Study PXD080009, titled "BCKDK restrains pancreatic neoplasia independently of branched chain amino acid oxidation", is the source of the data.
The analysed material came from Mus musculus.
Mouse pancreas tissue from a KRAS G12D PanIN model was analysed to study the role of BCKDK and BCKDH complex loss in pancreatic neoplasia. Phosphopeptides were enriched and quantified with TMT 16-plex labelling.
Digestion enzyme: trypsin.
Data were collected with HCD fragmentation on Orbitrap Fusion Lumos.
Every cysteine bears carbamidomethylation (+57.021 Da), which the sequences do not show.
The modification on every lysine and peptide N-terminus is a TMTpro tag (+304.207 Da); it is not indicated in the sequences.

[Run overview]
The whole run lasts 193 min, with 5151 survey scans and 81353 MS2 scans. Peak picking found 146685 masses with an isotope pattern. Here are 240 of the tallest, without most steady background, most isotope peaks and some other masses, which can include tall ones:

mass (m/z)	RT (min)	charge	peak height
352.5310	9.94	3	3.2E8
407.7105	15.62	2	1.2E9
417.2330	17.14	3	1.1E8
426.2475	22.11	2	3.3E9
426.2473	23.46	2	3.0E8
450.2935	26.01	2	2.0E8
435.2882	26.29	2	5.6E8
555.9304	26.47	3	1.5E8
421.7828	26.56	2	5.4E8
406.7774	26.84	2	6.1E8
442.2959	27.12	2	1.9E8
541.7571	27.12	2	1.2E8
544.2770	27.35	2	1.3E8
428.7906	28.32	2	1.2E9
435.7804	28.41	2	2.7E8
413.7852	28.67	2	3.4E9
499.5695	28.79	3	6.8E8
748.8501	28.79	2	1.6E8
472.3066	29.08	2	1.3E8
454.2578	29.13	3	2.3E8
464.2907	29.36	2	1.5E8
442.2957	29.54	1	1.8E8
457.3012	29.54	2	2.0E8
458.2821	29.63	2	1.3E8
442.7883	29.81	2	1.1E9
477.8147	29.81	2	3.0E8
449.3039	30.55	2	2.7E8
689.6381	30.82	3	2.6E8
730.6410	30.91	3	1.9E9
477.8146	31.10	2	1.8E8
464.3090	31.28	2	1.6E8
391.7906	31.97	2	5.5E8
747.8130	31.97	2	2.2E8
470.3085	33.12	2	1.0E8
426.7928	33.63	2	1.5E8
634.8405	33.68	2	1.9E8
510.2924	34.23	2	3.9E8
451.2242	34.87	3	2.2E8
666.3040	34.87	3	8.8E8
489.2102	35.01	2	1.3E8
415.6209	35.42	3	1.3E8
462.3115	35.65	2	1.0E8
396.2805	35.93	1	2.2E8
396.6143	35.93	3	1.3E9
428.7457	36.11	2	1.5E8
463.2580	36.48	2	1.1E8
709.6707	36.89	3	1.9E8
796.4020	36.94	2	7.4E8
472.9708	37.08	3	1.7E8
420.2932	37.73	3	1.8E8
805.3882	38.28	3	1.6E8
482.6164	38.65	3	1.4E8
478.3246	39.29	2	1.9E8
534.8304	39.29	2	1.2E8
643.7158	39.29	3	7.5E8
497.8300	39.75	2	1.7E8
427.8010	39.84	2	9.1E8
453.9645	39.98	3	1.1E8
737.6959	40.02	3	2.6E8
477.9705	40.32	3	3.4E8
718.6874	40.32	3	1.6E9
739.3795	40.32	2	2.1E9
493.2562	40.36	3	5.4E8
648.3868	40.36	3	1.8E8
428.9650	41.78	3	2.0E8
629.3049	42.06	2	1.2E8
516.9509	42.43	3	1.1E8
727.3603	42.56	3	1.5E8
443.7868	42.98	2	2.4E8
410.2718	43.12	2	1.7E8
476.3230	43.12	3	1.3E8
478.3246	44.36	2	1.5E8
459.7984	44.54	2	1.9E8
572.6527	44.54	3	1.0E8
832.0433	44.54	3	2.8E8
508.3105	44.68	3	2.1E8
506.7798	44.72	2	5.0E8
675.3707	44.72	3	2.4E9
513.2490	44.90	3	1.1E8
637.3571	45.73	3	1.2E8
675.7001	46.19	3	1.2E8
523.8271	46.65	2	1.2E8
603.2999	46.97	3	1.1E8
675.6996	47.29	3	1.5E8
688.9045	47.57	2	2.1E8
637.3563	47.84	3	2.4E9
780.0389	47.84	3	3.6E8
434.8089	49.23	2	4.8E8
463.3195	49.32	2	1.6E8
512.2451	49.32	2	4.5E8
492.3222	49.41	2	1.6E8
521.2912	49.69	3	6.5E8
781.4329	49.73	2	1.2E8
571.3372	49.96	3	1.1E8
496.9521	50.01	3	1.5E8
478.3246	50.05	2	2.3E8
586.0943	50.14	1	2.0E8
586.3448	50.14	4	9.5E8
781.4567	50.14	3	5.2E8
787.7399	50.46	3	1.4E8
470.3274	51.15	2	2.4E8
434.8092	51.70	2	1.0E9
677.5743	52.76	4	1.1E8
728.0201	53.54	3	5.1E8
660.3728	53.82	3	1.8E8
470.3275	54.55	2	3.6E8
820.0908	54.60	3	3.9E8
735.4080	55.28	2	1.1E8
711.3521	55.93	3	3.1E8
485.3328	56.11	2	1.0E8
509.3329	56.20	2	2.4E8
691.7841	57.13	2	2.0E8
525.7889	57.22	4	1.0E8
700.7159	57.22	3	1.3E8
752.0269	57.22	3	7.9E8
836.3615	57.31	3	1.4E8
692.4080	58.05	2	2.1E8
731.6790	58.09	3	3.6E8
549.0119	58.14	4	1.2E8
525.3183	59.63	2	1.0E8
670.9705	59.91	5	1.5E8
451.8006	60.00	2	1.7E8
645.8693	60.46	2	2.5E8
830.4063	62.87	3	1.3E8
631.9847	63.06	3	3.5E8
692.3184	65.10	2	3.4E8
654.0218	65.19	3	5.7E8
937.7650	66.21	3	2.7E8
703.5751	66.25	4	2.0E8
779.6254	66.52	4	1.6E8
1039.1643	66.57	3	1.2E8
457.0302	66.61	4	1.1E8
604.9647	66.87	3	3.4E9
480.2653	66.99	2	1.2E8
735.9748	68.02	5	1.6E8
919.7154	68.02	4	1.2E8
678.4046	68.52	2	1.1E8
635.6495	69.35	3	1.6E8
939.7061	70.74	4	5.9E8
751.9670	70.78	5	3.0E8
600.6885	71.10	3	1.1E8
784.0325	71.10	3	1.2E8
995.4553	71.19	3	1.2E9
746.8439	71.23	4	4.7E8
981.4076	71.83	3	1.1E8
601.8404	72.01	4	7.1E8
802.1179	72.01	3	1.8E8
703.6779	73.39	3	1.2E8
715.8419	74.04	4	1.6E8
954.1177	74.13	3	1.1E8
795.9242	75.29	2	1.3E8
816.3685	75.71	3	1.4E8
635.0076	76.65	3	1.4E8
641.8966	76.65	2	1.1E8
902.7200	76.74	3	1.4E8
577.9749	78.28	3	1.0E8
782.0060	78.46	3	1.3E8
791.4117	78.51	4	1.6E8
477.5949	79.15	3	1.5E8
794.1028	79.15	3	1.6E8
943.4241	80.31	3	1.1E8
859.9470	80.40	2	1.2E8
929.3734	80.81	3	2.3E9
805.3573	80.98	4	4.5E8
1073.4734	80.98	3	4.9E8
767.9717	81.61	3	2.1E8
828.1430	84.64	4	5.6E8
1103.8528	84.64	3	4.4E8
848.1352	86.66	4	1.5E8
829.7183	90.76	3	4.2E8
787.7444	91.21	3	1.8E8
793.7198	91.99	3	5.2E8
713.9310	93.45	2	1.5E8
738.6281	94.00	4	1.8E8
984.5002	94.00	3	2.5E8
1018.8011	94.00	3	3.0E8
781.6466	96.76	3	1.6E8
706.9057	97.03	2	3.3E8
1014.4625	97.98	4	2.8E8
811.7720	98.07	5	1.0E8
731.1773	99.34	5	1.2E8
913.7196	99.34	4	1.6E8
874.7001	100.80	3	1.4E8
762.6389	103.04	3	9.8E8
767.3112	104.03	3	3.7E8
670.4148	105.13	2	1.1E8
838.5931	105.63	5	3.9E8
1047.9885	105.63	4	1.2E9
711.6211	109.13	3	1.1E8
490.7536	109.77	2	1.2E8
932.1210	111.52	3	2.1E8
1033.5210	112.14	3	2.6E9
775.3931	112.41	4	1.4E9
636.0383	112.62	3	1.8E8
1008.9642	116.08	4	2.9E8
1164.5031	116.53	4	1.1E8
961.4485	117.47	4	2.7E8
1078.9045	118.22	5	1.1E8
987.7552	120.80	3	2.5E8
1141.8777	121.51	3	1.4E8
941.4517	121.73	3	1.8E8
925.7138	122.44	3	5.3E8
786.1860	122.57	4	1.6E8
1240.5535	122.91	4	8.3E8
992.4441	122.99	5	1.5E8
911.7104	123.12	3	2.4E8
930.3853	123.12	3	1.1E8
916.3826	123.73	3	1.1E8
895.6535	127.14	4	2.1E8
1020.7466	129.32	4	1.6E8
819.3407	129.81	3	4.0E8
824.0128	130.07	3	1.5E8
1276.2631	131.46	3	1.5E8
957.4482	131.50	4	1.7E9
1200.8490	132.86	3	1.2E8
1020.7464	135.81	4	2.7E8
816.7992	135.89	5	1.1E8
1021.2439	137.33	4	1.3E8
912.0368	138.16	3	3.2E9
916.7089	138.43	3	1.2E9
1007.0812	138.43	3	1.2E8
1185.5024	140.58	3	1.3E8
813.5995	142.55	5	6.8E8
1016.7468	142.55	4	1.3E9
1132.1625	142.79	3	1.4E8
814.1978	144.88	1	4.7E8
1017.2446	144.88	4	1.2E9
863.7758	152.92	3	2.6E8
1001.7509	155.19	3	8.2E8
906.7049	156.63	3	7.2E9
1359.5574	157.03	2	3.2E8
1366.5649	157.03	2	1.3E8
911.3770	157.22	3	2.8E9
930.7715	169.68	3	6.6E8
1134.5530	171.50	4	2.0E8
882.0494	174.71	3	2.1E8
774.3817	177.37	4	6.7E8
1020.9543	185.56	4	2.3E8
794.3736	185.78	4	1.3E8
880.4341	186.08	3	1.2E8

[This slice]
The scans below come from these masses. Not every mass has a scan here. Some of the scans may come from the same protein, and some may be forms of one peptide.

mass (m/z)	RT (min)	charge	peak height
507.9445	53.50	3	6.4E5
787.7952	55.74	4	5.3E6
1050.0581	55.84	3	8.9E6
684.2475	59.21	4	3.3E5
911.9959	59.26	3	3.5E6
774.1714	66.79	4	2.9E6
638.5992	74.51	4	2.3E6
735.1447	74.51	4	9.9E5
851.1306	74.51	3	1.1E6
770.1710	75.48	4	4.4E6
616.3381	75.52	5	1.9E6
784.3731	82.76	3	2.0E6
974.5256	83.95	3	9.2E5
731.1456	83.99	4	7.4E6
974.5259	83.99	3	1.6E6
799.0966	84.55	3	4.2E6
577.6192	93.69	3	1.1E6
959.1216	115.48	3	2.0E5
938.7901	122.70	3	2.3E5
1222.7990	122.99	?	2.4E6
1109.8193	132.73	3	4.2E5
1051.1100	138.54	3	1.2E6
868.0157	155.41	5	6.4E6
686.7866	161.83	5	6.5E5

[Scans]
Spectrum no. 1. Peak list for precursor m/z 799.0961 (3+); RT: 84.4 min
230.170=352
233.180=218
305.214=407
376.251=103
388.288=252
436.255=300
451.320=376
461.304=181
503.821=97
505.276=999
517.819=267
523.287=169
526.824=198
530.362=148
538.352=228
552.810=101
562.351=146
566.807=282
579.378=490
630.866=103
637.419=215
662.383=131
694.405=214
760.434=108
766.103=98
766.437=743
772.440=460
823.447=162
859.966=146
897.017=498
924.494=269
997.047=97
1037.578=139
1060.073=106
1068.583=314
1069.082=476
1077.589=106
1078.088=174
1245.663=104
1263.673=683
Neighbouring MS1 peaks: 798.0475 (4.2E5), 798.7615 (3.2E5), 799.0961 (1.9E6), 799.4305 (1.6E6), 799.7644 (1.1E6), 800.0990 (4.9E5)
Peak labels: y1 (451.320) | y2 (579.378) | y3 (694.405) | y4 (823.447) | y5 (924.494) | y6 (1037.578) | y8 (1263.673) | y10²⁺ (897.017) | b1 (436.255) | b4²⁺ (566.807) | y2-NH3 (562.351) | y8-H2O (1245.663) | b2-H3PO4 (505.276) | b4-H3PO4²⁺ (517.819) | b6-H3PO4²⁺ (630.866) | b10-H3PO4²⁺ (859.966) | prec-H3PO4³⁺ (766.437) | int PK (530.362) | whole tag (305.214)
Peptide: MS[Phospho]PKPELTEDQK
How sure: near certain, 99%

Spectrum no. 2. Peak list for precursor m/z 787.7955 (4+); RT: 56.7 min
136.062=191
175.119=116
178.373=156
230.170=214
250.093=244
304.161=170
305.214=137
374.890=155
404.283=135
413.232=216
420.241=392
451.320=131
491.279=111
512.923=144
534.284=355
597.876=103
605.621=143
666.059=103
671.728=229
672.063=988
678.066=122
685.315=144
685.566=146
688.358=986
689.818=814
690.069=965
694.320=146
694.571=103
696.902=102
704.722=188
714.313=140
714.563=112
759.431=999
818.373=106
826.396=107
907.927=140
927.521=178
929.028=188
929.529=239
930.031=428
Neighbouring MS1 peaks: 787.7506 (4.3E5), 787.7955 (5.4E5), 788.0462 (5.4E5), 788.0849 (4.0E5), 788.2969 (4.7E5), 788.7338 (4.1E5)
Peak labels: y1 (175.119) | y2 (304.161) | y6³⁺ (374.890) | y7³⁺ (413.232) | b1 (420.241) | b2 (491.279) | y11-H3PO4²⁺ (826.396) | y12-H3PO4²⁺ (907.927) | whole tag (305.214)
Peptide: DAS[Phospho]S[Phospho]DS[Phospho]EYDS[Phospho]DDDRTKEER
How sure: toss-up, 60%
Other possibilities: DAS[Phospho]S[Phospho]DS[Phospho]EYDSDDDRT[Phospho]KEER, long shot, 15%
Too few site-determining ions to place the modification firmly.

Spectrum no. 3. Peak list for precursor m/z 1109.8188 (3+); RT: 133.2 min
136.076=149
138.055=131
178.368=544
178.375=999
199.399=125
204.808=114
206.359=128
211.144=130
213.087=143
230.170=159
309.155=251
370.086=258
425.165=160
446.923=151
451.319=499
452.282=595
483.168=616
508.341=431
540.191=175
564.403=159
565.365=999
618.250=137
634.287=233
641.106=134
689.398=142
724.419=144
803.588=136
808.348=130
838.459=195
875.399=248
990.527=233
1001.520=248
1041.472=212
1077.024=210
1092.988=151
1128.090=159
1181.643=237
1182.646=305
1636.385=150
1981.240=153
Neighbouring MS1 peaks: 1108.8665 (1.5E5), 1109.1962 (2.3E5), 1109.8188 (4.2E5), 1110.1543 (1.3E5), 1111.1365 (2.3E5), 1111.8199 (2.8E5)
Peak labels: -
Peptide: no confident match

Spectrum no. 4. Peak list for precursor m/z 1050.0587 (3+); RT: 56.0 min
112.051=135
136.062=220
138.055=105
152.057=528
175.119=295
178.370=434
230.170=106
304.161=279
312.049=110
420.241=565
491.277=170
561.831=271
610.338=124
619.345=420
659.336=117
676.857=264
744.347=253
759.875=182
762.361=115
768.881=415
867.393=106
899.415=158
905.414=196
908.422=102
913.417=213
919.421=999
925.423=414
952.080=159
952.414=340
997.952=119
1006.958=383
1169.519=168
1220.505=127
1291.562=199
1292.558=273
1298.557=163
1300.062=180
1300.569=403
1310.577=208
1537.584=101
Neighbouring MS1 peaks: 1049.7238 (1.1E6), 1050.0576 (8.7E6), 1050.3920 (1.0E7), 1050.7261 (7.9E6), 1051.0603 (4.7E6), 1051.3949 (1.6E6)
Peak labels: y1 (175.119) | y2 (304.161) | y6²⁺ (561.831) | y7²⁺ (619.345) | y8²⁺ (676.857) | b1 (420.241) | b2 (491.277) | y7-H2O²⁺ (610.338) | y10-H3PO4²⁺ (768.881) | b5-H3PO4 (762.361)
Peptide: DAS[Phospho]SDS[Phospho]EY[Phospho]DS[Phospho]DDDRTKEER
How sure: toss-up, 40%
Other possibilities: DASS[Phospho]DS[Phospho]EY[Phospho]DS[Phospho]DDDRTKEER, long shot, 35%; DAS[Phospho]S[Phospho]DS[Phospho]EYDS[Phospho]DDDRTKEER, long shot, 15%
Too few site-determining ions to place the modification firmly.

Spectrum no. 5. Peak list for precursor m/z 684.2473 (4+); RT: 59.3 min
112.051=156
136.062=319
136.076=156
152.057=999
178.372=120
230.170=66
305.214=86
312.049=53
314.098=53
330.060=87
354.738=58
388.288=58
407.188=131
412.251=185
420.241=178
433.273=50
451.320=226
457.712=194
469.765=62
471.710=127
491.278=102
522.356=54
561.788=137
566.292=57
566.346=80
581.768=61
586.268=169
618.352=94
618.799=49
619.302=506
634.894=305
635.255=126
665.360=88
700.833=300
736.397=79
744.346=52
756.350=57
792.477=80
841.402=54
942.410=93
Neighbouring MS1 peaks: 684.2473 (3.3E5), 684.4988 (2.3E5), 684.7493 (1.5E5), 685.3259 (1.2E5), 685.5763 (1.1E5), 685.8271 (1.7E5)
Peak labels: y1 (451.320) | y3²⁺ (354.738) | y4²⁺ (412.251) | y5²⁺ (469.765) | b1 (420.241) | b2 (491.278) | y7-H3PO4²⁺ (561.788) | y8-H3PO4²⁺ (619.302) | y9-H3PO4²⁺ (700.833) | imm(Y) (136.076) | whole tag (305.214)
Peptide: DAS[Phospho]S[Phospho]DS[Phospho]EYDS[Phospho]DDDRTK
How sure: very likely, 95%

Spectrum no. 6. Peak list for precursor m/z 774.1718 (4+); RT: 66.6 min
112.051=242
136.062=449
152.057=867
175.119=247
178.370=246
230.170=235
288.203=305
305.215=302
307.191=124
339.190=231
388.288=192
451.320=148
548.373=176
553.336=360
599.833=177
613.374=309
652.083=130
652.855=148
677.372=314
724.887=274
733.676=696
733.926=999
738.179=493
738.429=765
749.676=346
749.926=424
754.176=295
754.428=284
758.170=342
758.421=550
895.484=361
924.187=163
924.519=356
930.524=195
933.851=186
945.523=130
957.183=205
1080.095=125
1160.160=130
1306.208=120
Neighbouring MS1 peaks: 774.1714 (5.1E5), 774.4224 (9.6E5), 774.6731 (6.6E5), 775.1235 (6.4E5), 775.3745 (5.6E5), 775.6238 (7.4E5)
Peak labels: y1 (175.119) | y2 (288.203) | y6²⁺ (553.336) | y12²⁺ (895.484) | y14²⁺ (1160.160) | b5²⁺ (652.855) | b3-H3PO4 (677.372) | b3-H3PO4²⁺ (339.190) | prec-H3PO4⁴⁺ (749.676) | prec-CH4SO⁴⁺ (758.170) | whole tag (305.215) | prec-H3PO4⁴⁺ M+1 (749.926) | prec-CH4SO⁴⁺ M+1 (758.421)
Peptide: RM[Oxidation]S[Phospho]PKPELTEDQKQEIR
How sure: very likely, 90%

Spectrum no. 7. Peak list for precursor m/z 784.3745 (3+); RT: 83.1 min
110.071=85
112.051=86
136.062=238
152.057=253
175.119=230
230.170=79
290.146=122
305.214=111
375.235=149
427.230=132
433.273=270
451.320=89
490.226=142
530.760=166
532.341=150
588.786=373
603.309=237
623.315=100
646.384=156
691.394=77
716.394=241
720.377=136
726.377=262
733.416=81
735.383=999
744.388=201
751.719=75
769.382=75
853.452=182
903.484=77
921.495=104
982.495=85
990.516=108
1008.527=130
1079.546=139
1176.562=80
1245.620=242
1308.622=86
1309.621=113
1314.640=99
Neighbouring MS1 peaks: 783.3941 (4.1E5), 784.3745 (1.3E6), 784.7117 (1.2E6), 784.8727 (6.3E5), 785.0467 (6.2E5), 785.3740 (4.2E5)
Peak labels: y1 (175.119) | y2 (290.146) | y4 (490.226) | y5 (603.309) | y6 (716.394) | y7 (853.452) | y7²⁺ (427.230) | y8 (982.495) | y9 (1079.546) | b1 (433.273) | b2 (532.341) | b3 (646.384) | b4 (733.416) | b6 (921.495) | b7 (1008.527) | y11-H3PO4 (1245.620) | y11-H3PO4²⁺ (623.315) | b6-H2O (903.484) | b7-H2O (990.516) | b12-H3PO4²⁺ (769.382) | prec-H3PO4³⁺ (751.719) | imm(H) (110.071) | whole tag (305.214)
Peptide: QVNSTSSPS[Phospho]PEHLLAEDR
How sure: near certain, 99%

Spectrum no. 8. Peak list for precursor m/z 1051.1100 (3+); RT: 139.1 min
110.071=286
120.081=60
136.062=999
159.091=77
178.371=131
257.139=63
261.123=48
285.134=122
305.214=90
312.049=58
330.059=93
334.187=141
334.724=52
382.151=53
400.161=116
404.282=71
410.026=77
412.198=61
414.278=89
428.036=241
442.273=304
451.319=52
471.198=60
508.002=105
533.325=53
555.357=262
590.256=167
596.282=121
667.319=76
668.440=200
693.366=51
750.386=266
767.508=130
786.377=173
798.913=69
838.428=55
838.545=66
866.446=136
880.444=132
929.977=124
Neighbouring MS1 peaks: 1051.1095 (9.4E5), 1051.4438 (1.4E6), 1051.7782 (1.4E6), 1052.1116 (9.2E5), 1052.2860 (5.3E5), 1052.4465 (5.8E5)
Peak labels: -
Peptide: no confident match

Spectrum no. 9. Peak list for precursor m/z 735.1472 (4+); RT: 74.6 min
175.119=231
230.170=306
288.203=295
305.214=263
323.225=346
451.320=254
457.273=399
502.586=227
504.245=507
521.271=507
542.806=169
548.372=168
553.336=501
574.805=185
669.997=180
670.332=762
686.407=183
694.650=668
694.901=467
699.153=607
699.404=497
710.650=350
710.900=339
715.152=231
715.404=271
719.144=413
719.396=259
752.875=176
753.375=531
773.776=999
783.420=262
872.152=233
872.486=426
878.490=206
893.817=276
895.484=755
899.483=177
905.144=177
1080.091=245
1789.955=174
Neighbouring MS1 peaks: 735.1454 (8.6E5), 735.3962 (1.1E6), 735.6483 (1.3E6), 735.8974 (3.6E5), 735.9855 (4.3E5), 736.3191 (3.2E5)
Relative to scan 6, the neutral mass is about 156.10 Da lighter. Recurring here: scan 6's y1, y2, y6²⁺ and y12²⁺. Shifted by that mass, divided by the ion's charge: that scan's b5²⁺ to 574.805 (b4²⁺ here).
Peak labels: y1 (175.119) | y2 (288.203) | y6²⁺ (553.336) | y12 (1789.955) | y12²⁺ (895.484) | y14³⁺ (773.776) | b4²⁺ (574.805) | b2-H3PO4 (521.271) | prec-H3PO4⁴⁺ (710.650) | prec-CH4SO⁴⁺ (719.144) | whole tag (305.214) | prec-H3PO4⁴⁺ M+1 (710.900) | prec-CH4SO⁴⁺ M+1 (719.396)
Peptide: M[Oxidation]S[Phospho]PKPELTEDQKQEIR
How sure: very likely, 90%

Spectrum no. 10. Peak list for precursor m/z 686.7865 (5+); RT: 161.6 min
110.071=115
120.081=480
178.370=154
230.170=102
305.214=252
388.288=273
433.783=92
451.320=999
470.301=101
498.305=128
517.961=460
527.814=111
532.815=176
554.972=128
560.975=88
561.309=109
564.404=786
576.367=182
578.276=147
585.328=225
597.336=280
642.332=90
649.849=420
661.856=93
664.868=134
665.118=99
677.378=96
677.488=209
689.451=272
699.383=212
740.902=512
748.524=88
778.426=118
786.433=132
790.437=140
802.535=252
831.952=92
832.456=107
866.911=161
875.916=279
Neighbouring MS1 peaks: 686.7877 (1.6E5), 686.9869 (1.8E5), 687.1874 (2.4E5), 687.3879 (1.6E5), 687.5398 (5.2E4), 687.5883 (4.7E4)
Peak labels: -
Peptide: none found

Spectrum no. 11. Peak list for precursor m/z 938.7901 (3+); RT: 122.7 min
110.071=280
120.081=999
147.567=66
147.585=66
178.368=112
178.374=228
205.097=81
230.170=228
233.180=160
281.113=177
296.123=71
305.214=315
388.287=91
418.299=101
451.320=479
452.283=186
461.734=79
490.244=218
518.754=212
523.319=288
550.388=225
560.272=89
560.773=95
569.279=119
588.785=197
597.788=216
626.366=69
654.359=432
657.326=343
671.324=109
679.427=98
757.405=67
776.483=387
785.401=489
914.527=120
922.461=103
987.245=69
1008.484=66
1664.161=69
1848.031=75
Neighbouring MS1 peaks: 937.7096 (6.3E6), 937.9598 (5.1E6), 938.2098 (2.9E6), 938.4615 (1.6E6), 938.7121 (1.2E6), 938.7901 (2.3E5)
Peak labels: y1 (451.320) | y2 (550.388) | y3 (679.427) | y4 (776.483) | b1 (452.283) | b2 (523.319) | b3 (654.359) | b4 (785.401) | b5 (922.461) | b5²⁺ (461.734) | b6²⁺ (490.244) | b7²⁺ (518.754) | b8²⁺ (569.279) | b9²⁺ (597.788) | b10²⁺ (671.324) | b8-H2O²⁺ (560.272) | b9-H2O²⁺ (588.785) | a3 (626.366) | a4 (757.405) | int GF (205.097) | imm(H) (110.071) | imm(F) (120.081) | whole tag (305.214) | b8-H2O²⁺ M+1 (560.773)
Peptide: FAMMHGGTGFAGIDSSS[Phospho]PEVK
How sure: toss-up, 60%
Other possibilities: FAMMHGGTGFAGIDS[Phospho]SSPEVK, long shot, 25%; FAMMHGGTGFAGIDSS[Phospho]SPEVK, long shot, 15%
Too few site-determining ions to place the modification firmly.

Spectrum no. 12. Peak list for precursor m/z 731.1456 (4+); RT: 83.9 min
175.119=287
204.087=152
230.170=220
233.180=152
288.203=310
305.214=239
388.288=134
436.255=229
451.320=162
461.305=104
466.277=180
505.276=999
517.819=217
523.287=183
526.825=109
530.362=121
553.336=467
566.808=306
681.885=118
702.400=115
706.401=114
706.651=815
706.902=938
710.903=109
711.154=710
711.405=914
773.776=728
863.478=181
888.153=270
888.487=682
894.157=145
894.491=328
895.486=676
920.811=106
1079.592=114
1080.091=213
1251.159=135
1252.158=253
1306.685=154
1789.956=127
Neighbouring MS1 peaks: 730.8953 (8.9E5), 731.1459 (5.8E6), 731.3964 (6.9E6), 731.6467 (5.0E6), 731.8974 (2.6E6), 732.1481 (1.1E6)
Relative to scan 9, the neutral mass is about 16.01 Da lighter. The peaks in common include scan 9's y1, y2, y6²⁺, y12, y12²⁺ and y14³⁺. Shifted by that mass, divided by the ion's charge: scan 9's b4²⁺ to 566.808.
Peak labels: y1 (175.119) | y2 (288.203) | y6²⁺ (553.336) | y12 (1789.956) | y12²⁺ (895.486) | y14³⁺ (773.776) | b1 (436.255) | b4²⁺ (566.808) | b2-H3PO4 (505.276) | b4-H3PO4²⁺ (517.819) | prec-H3PO4⁴⁺ (706.651) | int PK (530.362) | whole tag (305.214) | prec-H3PO4⁴⁺ M+1 (706.902)
Peptide: MS[Phospho]PKPELTEDQKQEIR
How sure: very likely, 90%

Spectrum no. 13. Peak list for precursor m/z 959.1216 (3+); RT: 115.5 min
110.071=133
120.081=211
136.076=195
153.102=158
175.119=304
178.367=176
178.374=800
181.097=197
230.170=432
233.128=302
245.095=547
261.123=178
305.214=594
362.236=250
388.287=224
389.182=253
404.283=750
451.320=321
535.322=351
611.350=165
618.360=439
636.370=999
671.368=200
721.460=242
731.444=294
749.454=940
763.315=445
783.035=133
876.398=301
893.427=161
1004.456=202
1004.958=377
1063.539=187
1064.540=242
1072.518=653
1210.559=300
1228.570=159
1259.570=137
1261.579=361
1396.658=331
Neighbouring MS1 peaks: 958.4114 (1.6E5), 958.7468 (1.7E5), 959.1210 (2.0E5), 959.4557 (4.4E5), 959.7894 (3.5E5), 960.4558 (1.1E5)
Peak labels: y1 (175.119) | y7 (763.315) | y8 (876.398) | y10 (1072.518) | b1 (404.283) | b2 (535.322) | b3 (636.370) | b4 (749.454) | y12-H3PO4 (1228.570) | y14-H3PO4 (1396.658) | b3-H2O (618.360) | b4-H2O (731.444) | a4 (721.460) | int PY-CO (233.128) | int PM[Oxidation] (245.095) | int PY (261.123) | int PYQ (389.182) | imm(Y) (136.076) | whole tag (305.214)
Peptide: VMTIPYQPM[Oxidation]PASS[Phospho]PVICAGGQDR
How sure: likely, 75%
Other possibilities: VMTIPYQPM[Oxidation]PAS[Phospho]SPVICAGGQDR, long shot, 15%
Too few site-determining ions to place the modification firmly.

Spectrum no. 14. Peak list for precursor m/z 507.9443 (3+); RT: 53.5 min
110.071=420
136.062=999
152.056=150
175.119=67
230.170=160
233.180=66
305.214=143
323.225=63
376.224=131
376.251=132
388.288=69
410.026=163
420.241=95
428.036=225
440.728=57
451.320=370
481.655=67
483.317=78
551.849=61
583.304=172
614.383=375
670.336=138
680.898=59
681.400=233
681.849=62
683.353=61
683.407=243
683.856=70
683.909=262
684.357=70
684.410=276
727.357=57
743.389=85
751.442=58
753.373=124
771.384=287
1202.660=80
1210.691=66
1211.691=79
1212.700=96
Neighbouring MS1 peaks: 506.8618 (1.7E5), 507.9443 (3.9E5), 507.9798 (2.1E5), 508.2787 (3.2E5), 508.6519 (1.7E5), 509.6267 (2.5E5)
Peak labels: y1 (451.320) | y2 (614.383) | y3 (751.442) | y3²⁺ (376.224) | b2 (583.304) | b3 (670.336) | b4 (771.384) | b4-H2O (753.373) | a4 (743.389) | imm(H) (110.071) | whole tag (305.214)
Peptide: YDSTHYK
How sure: near certain, 99%

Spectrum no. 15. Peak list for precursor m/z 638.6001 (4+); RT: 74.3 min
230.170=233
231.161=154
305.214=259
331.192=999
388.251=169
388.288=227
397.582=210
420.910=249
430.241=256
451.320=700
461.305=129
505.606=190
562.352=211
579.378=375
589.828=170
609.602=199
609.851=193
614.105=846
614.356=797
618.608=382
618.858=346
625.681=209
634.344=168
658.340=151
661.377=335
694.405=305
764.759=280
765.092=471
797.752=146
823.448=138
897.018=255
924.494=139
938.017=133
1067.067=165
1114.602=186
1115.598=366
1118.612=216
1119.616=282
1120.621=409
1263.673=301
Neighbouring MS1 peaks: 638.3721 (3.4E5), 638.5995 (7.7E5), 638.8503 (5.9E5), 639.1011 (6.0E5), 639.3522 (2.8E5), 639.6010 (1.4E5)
Relative to scan 1, the neutral mass is about 156.10 Da heavier. The peaks in common include scan 1's y1, y2, y3, y4, y5, y8 and y10²⁺.
Peak labels: y1 (451.320) | y2 (579.378) | y3 (694.405) | y4 (823.448) | y5 (924.494) | y8 (1263.673) | y10²⁺ (897.018) | b1²⁺ (231.161) | b5³⁺ (430.241) | b7³⁺ (505.606) | b11³⁺ (658.340) | y2-NH3 (562.352) | b3-H3PO4 (661.377) | b3-H3PO4²⁺ (331.192) | b11-H3PO4²⁺ (938.017) | prec-H3PO4⁴⁺ (614.105) | prec-NH3⁴⁺ (634.344) | whole tag (305.214) | prec-H3PO4⁴⁺ M+1 (614.356)
Peptide: RMS[Phospho]PKPELTEDQK
How sure: near certain, 99%

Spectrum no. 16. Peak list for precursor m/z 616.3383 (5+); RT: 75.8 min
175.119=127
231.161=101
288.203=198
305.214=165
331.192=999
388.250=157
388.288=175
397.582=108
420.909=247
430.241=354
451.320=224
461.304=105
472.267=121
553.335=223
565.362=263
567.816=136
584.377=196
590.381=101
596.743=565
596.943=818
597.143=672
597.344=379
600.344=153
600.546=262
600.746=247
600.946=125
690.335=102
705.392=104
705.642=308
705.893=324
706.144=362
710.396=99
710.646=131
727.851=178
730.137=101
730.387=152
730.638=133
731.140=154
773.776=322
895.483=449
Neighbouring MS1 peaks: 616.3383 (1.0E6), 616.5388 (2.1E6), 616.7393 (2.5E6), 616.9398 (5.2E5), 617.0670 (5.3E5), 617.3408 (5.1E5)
Against scan 6, the neutral mass is about 16.00 Da lighter. Shared peaks include that scan's y1, y2, y6²⁺ and y12²⁺.
Peak labels: y1 (175.119) | y2 (288.203) | y6²⁺ (553.335) | y12²⁺ (895.483) | y14³⁺ (773.776) | b1²⁺ (231.161) | b5³⁺ (430.241) | b3-H3PO4²⁺ (331.192) | prec-H3PO4⁵⁺ (596.743) | whole tag (305.214) | prec-H3PO4⁵⁺ M+1 (596.943) | prec-H3PO4⁵⁺ M+2 (597.143) | prec-H3PO4⁵⁺ M+3 (597.344)
Peptide: RMS[Phospho]PKPELTEDQKQEIR
How sure: very likely, 90%

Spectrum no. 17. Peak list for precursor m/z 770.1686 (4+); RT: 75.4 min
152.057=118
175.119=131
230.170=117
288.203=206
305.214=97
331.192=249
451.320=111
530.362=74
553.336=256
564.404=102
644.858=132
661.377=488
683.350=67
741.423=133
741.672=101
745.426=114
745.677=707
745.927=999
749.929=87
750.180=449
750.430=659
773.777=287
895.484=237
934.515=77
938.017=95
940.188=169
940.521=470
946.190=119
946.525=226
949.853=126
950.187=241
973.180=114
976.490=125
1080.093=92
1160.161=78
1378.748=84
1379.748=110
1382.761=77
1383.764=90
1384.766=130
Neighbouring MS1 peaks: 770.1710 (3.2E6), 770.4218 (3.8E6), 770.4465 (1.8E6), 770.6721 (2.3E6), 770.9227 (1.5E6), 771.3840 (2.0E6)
Same neutral mass as scan 16, at another charge and at about the same time. Recurring here: that scan's y1, y2, y6²⁺, y12²⁺ and y14³⁺.
Peak labels: y1 (175.119) | y2 (288.203) | y6²⁺ (553.336) | y12²⁺ (895.484) | y13³⁺ (741.423) | y14²⁺ (1160.161) | y14³⁺ (773.777) | b5²⁺ (644.858) | b3-H3PO4 (661.377) | b3-H3PO4²⁺ (331.192) | b11-H3PO4²⁺ (938.017) | prec-H3PO4⁴⁺ (745.677) | whole tag (305.214) | prec-H3PO4⁴⁺ M+1 (745.927)
Peptide: RMS[Phospho]PKPELTEDQKQEIR
How sure: very likely, 90%

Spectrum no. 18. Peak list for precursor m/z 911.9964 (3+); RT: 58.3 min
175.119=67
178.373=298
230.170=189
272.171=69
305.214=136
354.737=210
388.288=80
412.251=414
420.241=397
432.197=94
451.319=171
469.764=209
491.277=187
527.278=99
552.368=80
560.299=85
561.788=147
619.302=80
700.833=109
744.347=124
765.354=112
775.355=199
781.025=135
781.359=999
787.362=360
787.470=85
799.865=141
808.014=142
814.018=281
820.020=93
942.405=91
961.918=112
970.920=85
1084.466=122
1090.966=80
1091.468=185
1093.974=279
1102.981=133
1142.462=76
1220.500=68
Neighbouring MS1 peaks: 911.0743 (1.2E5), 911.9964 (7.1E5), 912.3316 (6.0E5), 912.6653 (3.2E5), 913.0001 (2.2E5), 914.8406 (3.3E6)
The same neutral mass as scan 5, at another charge. The peaks in common include that scan's b1, b2, y1, y3²⁺, y4²⁺ and y5²⁺.
Peak labels: y1 (451.319) | y2 (552.368) | y3²⁺ (354.737) | y4²⁺ (412.251) | y5²⁺ (469.764) | y6²⁺ (527.278) | b1 (420.241) | b2 (491.277) | y7-H3PO4²⁺ (561.788) | y8-H3PO4²⁺ (619.302) | y9-H3PO4²⁺ (700.833) | y10-H3PO4²⁺ (765.354) | b3-H3PO4 (560.299) | whole tag (305.214)
Peptide: DAS[Phospho]S[Phospho]DS[Phospho]EYDS[Phospho]DDDRTK
How sure: near certain, 98%

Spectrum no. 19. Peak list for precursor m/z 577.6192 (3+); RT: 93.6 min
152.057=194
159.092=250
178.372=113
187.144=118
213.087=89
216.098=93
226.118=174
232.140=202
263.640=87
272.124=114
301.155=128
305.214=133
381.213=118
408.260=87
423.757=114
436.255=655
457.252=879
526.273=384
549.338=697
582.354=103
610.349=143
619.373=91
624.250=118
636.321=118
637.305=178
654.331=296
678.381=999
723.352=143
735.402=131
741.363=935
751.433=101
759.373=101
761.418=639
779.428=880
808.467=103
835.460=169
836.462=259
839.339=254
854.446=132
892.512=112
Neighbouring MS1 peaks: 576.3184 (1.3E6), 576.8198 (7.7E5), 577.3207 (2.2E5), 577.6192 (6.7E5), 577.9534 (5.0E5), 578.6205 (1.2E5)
Peak labels: y2 (232.140) | y4 (457.252) | y5 (624.250) | y7 (839.339) | b1 (436.255) | b2 (549.338) | b3 (678.381) | b4 (779.428) | b5 (892.512) | y5-H3PO4 (526.273) | y5-H3PO4²⁺ (263.640) | y6-H3PO4 (654.331) | y7-H3PO4 (741.363) | y8-H3PO4 (854.446) | b4-H2O (761.418) | a1 (408.260) | a4 (751.433) | int SQ (216.098) | int PQ (226.118) | whole tag (305.214)
Peptide: MLETLSQS[Phospho]PQGR
How sure: near certain, 99%

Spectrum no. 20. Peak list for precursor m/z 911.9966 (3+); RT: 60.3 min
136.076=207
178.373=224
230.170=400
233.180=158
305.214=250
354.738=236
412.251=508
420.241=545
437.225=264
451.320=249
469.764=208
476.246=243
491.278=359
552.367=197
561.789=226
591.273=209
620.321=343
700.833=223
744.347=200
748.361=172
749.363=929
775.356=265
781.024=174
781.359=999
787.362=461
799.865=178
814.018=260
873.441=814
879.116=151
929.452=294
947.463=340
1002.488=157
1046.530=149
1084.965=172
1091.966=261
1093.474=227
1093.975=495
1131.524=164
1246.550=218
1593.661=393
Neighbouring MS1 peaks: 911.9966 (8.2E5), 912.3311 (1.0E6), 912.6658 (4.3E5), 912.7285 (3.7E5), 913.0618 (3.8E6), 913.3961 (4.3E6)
The same precursor as scan 18, but 2 min later. Shared peaks include that scan's b1, b2, y1, y2, y3²⁺, y4²⁺ and y5²⁺.
Peak labels: y1 (451.320) | y2 (552.367) | y3²⁺ (354.738) | y4²⁺ (412.251) | y5²⁺ (469.764) | b1 (420.241) | b2 (491.278) | y7-H3PO4²⁺ (561.789) | y9-H3PO4²⁺ (700.833) | imm(Y) (136.076) | whole tag (305.214)
Peptide: DAS[Phospho]S[Phospho]DS[Phospho]EYDS[Phospho]DDDRTK
How sure: very likely, 90%

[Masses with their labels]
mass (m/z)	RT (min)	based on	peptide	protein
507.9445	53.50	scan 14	YDSTHYK	Akr1a1
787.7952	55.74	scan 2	DAS[Phospho]S[Phospho]DS[Phospho]EYDS[Phospho]DDDRTKEER (uncertain)	Eif5b, if the peptide is right
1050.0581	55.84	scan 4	DAS[Phospho]SDS[Phospho]EY[Phospho]DS[Phospho]DDDRTKEER (site uncertain)	Eif5b
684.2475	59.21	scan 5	DAS[Phospho]S[Phospho]DS[Phospho]EYDS[Phospho]DDDRTK	Eif5b
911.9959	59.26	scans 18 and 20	DAS[Phospho]S[Phospho]DS[Phospho]EYDS[Phospho]DDDRTK	Eif5b
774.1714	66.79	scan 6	RM[Oxidation]S[Phospho]PKPELTEDQKQEIR	Cetn2
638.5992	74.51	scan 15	RMS[Phospho]PKPELTEDQK	Cetn2
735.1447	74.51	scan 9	M[Oxidation]S[Phospho]PKPELTEDQKQEIR	Cetn2
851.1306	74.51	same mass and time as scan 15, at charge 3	RMS[Phospho]PKPELTEDQK	Cetn2
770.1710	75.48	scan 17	RMS[Phospho]PKPELTEDQKQEIR	Cetn2
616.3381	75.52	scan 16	RMS[Phospho]PKPELTEDQKQEIR	Cetn2
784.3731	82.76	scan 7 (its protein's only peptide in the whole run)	QVNSTSSPS[Phospho]PEHLLAEDR	Uprt (rests on one peptide)
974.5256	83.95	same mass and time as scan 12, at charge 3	MS[Phospho]PKPELTEDQKQEIR	Cetn2
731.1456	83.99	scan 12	MS[Phospho]PKPELTEDQKQEIR	Cetn2
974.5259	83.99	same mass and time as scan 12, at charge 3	MS[Phospho]PKPELTEDQKQEIR	Cetn2
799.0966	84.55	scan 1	MS[Phospho]PKPELTEDQK	Cetn2
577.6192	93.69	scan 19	MLETLSQS[Phospho]PQGR	Pcbp1
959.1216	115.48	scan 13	VMTIPYQPM[Oxidation]PASS[Phospho]PVICAGGQDR (site uncertain)	Pcbp1
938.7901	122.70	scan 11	FAMMHGGTGFAGIDSSS[Phospho]PEVK (site uncertain)	Pcbp1
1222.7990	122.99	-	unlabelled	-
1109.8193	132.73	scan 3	unlabelled	-
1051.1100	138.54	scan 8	unlabelled	-
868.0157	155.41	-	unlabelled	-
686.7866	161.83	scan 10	unlabelled	-

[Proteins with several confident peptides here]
- Scans 1, 6, 9, 12, 15, 16 and 17: 4 peptides of Centrin-2 (Cetn2, Q9R1K9). These scans cover residues 18-34 of its 172 residues.
- Scans 4, 5, 18 and 20: 2 peptides of Eukaryotic translation initiation factor 5B (Eif5b, Q05D44). These scans cover residues 582-600 of its 1216 residues. Scan 2 may belong here too.
- Scans 11, 13 and 19: 3 peptides of Poly(rC)-binding protein 1 (Pcbp1, P60335). These scans cover residues 166-200 and 248-268 of its 356 residues.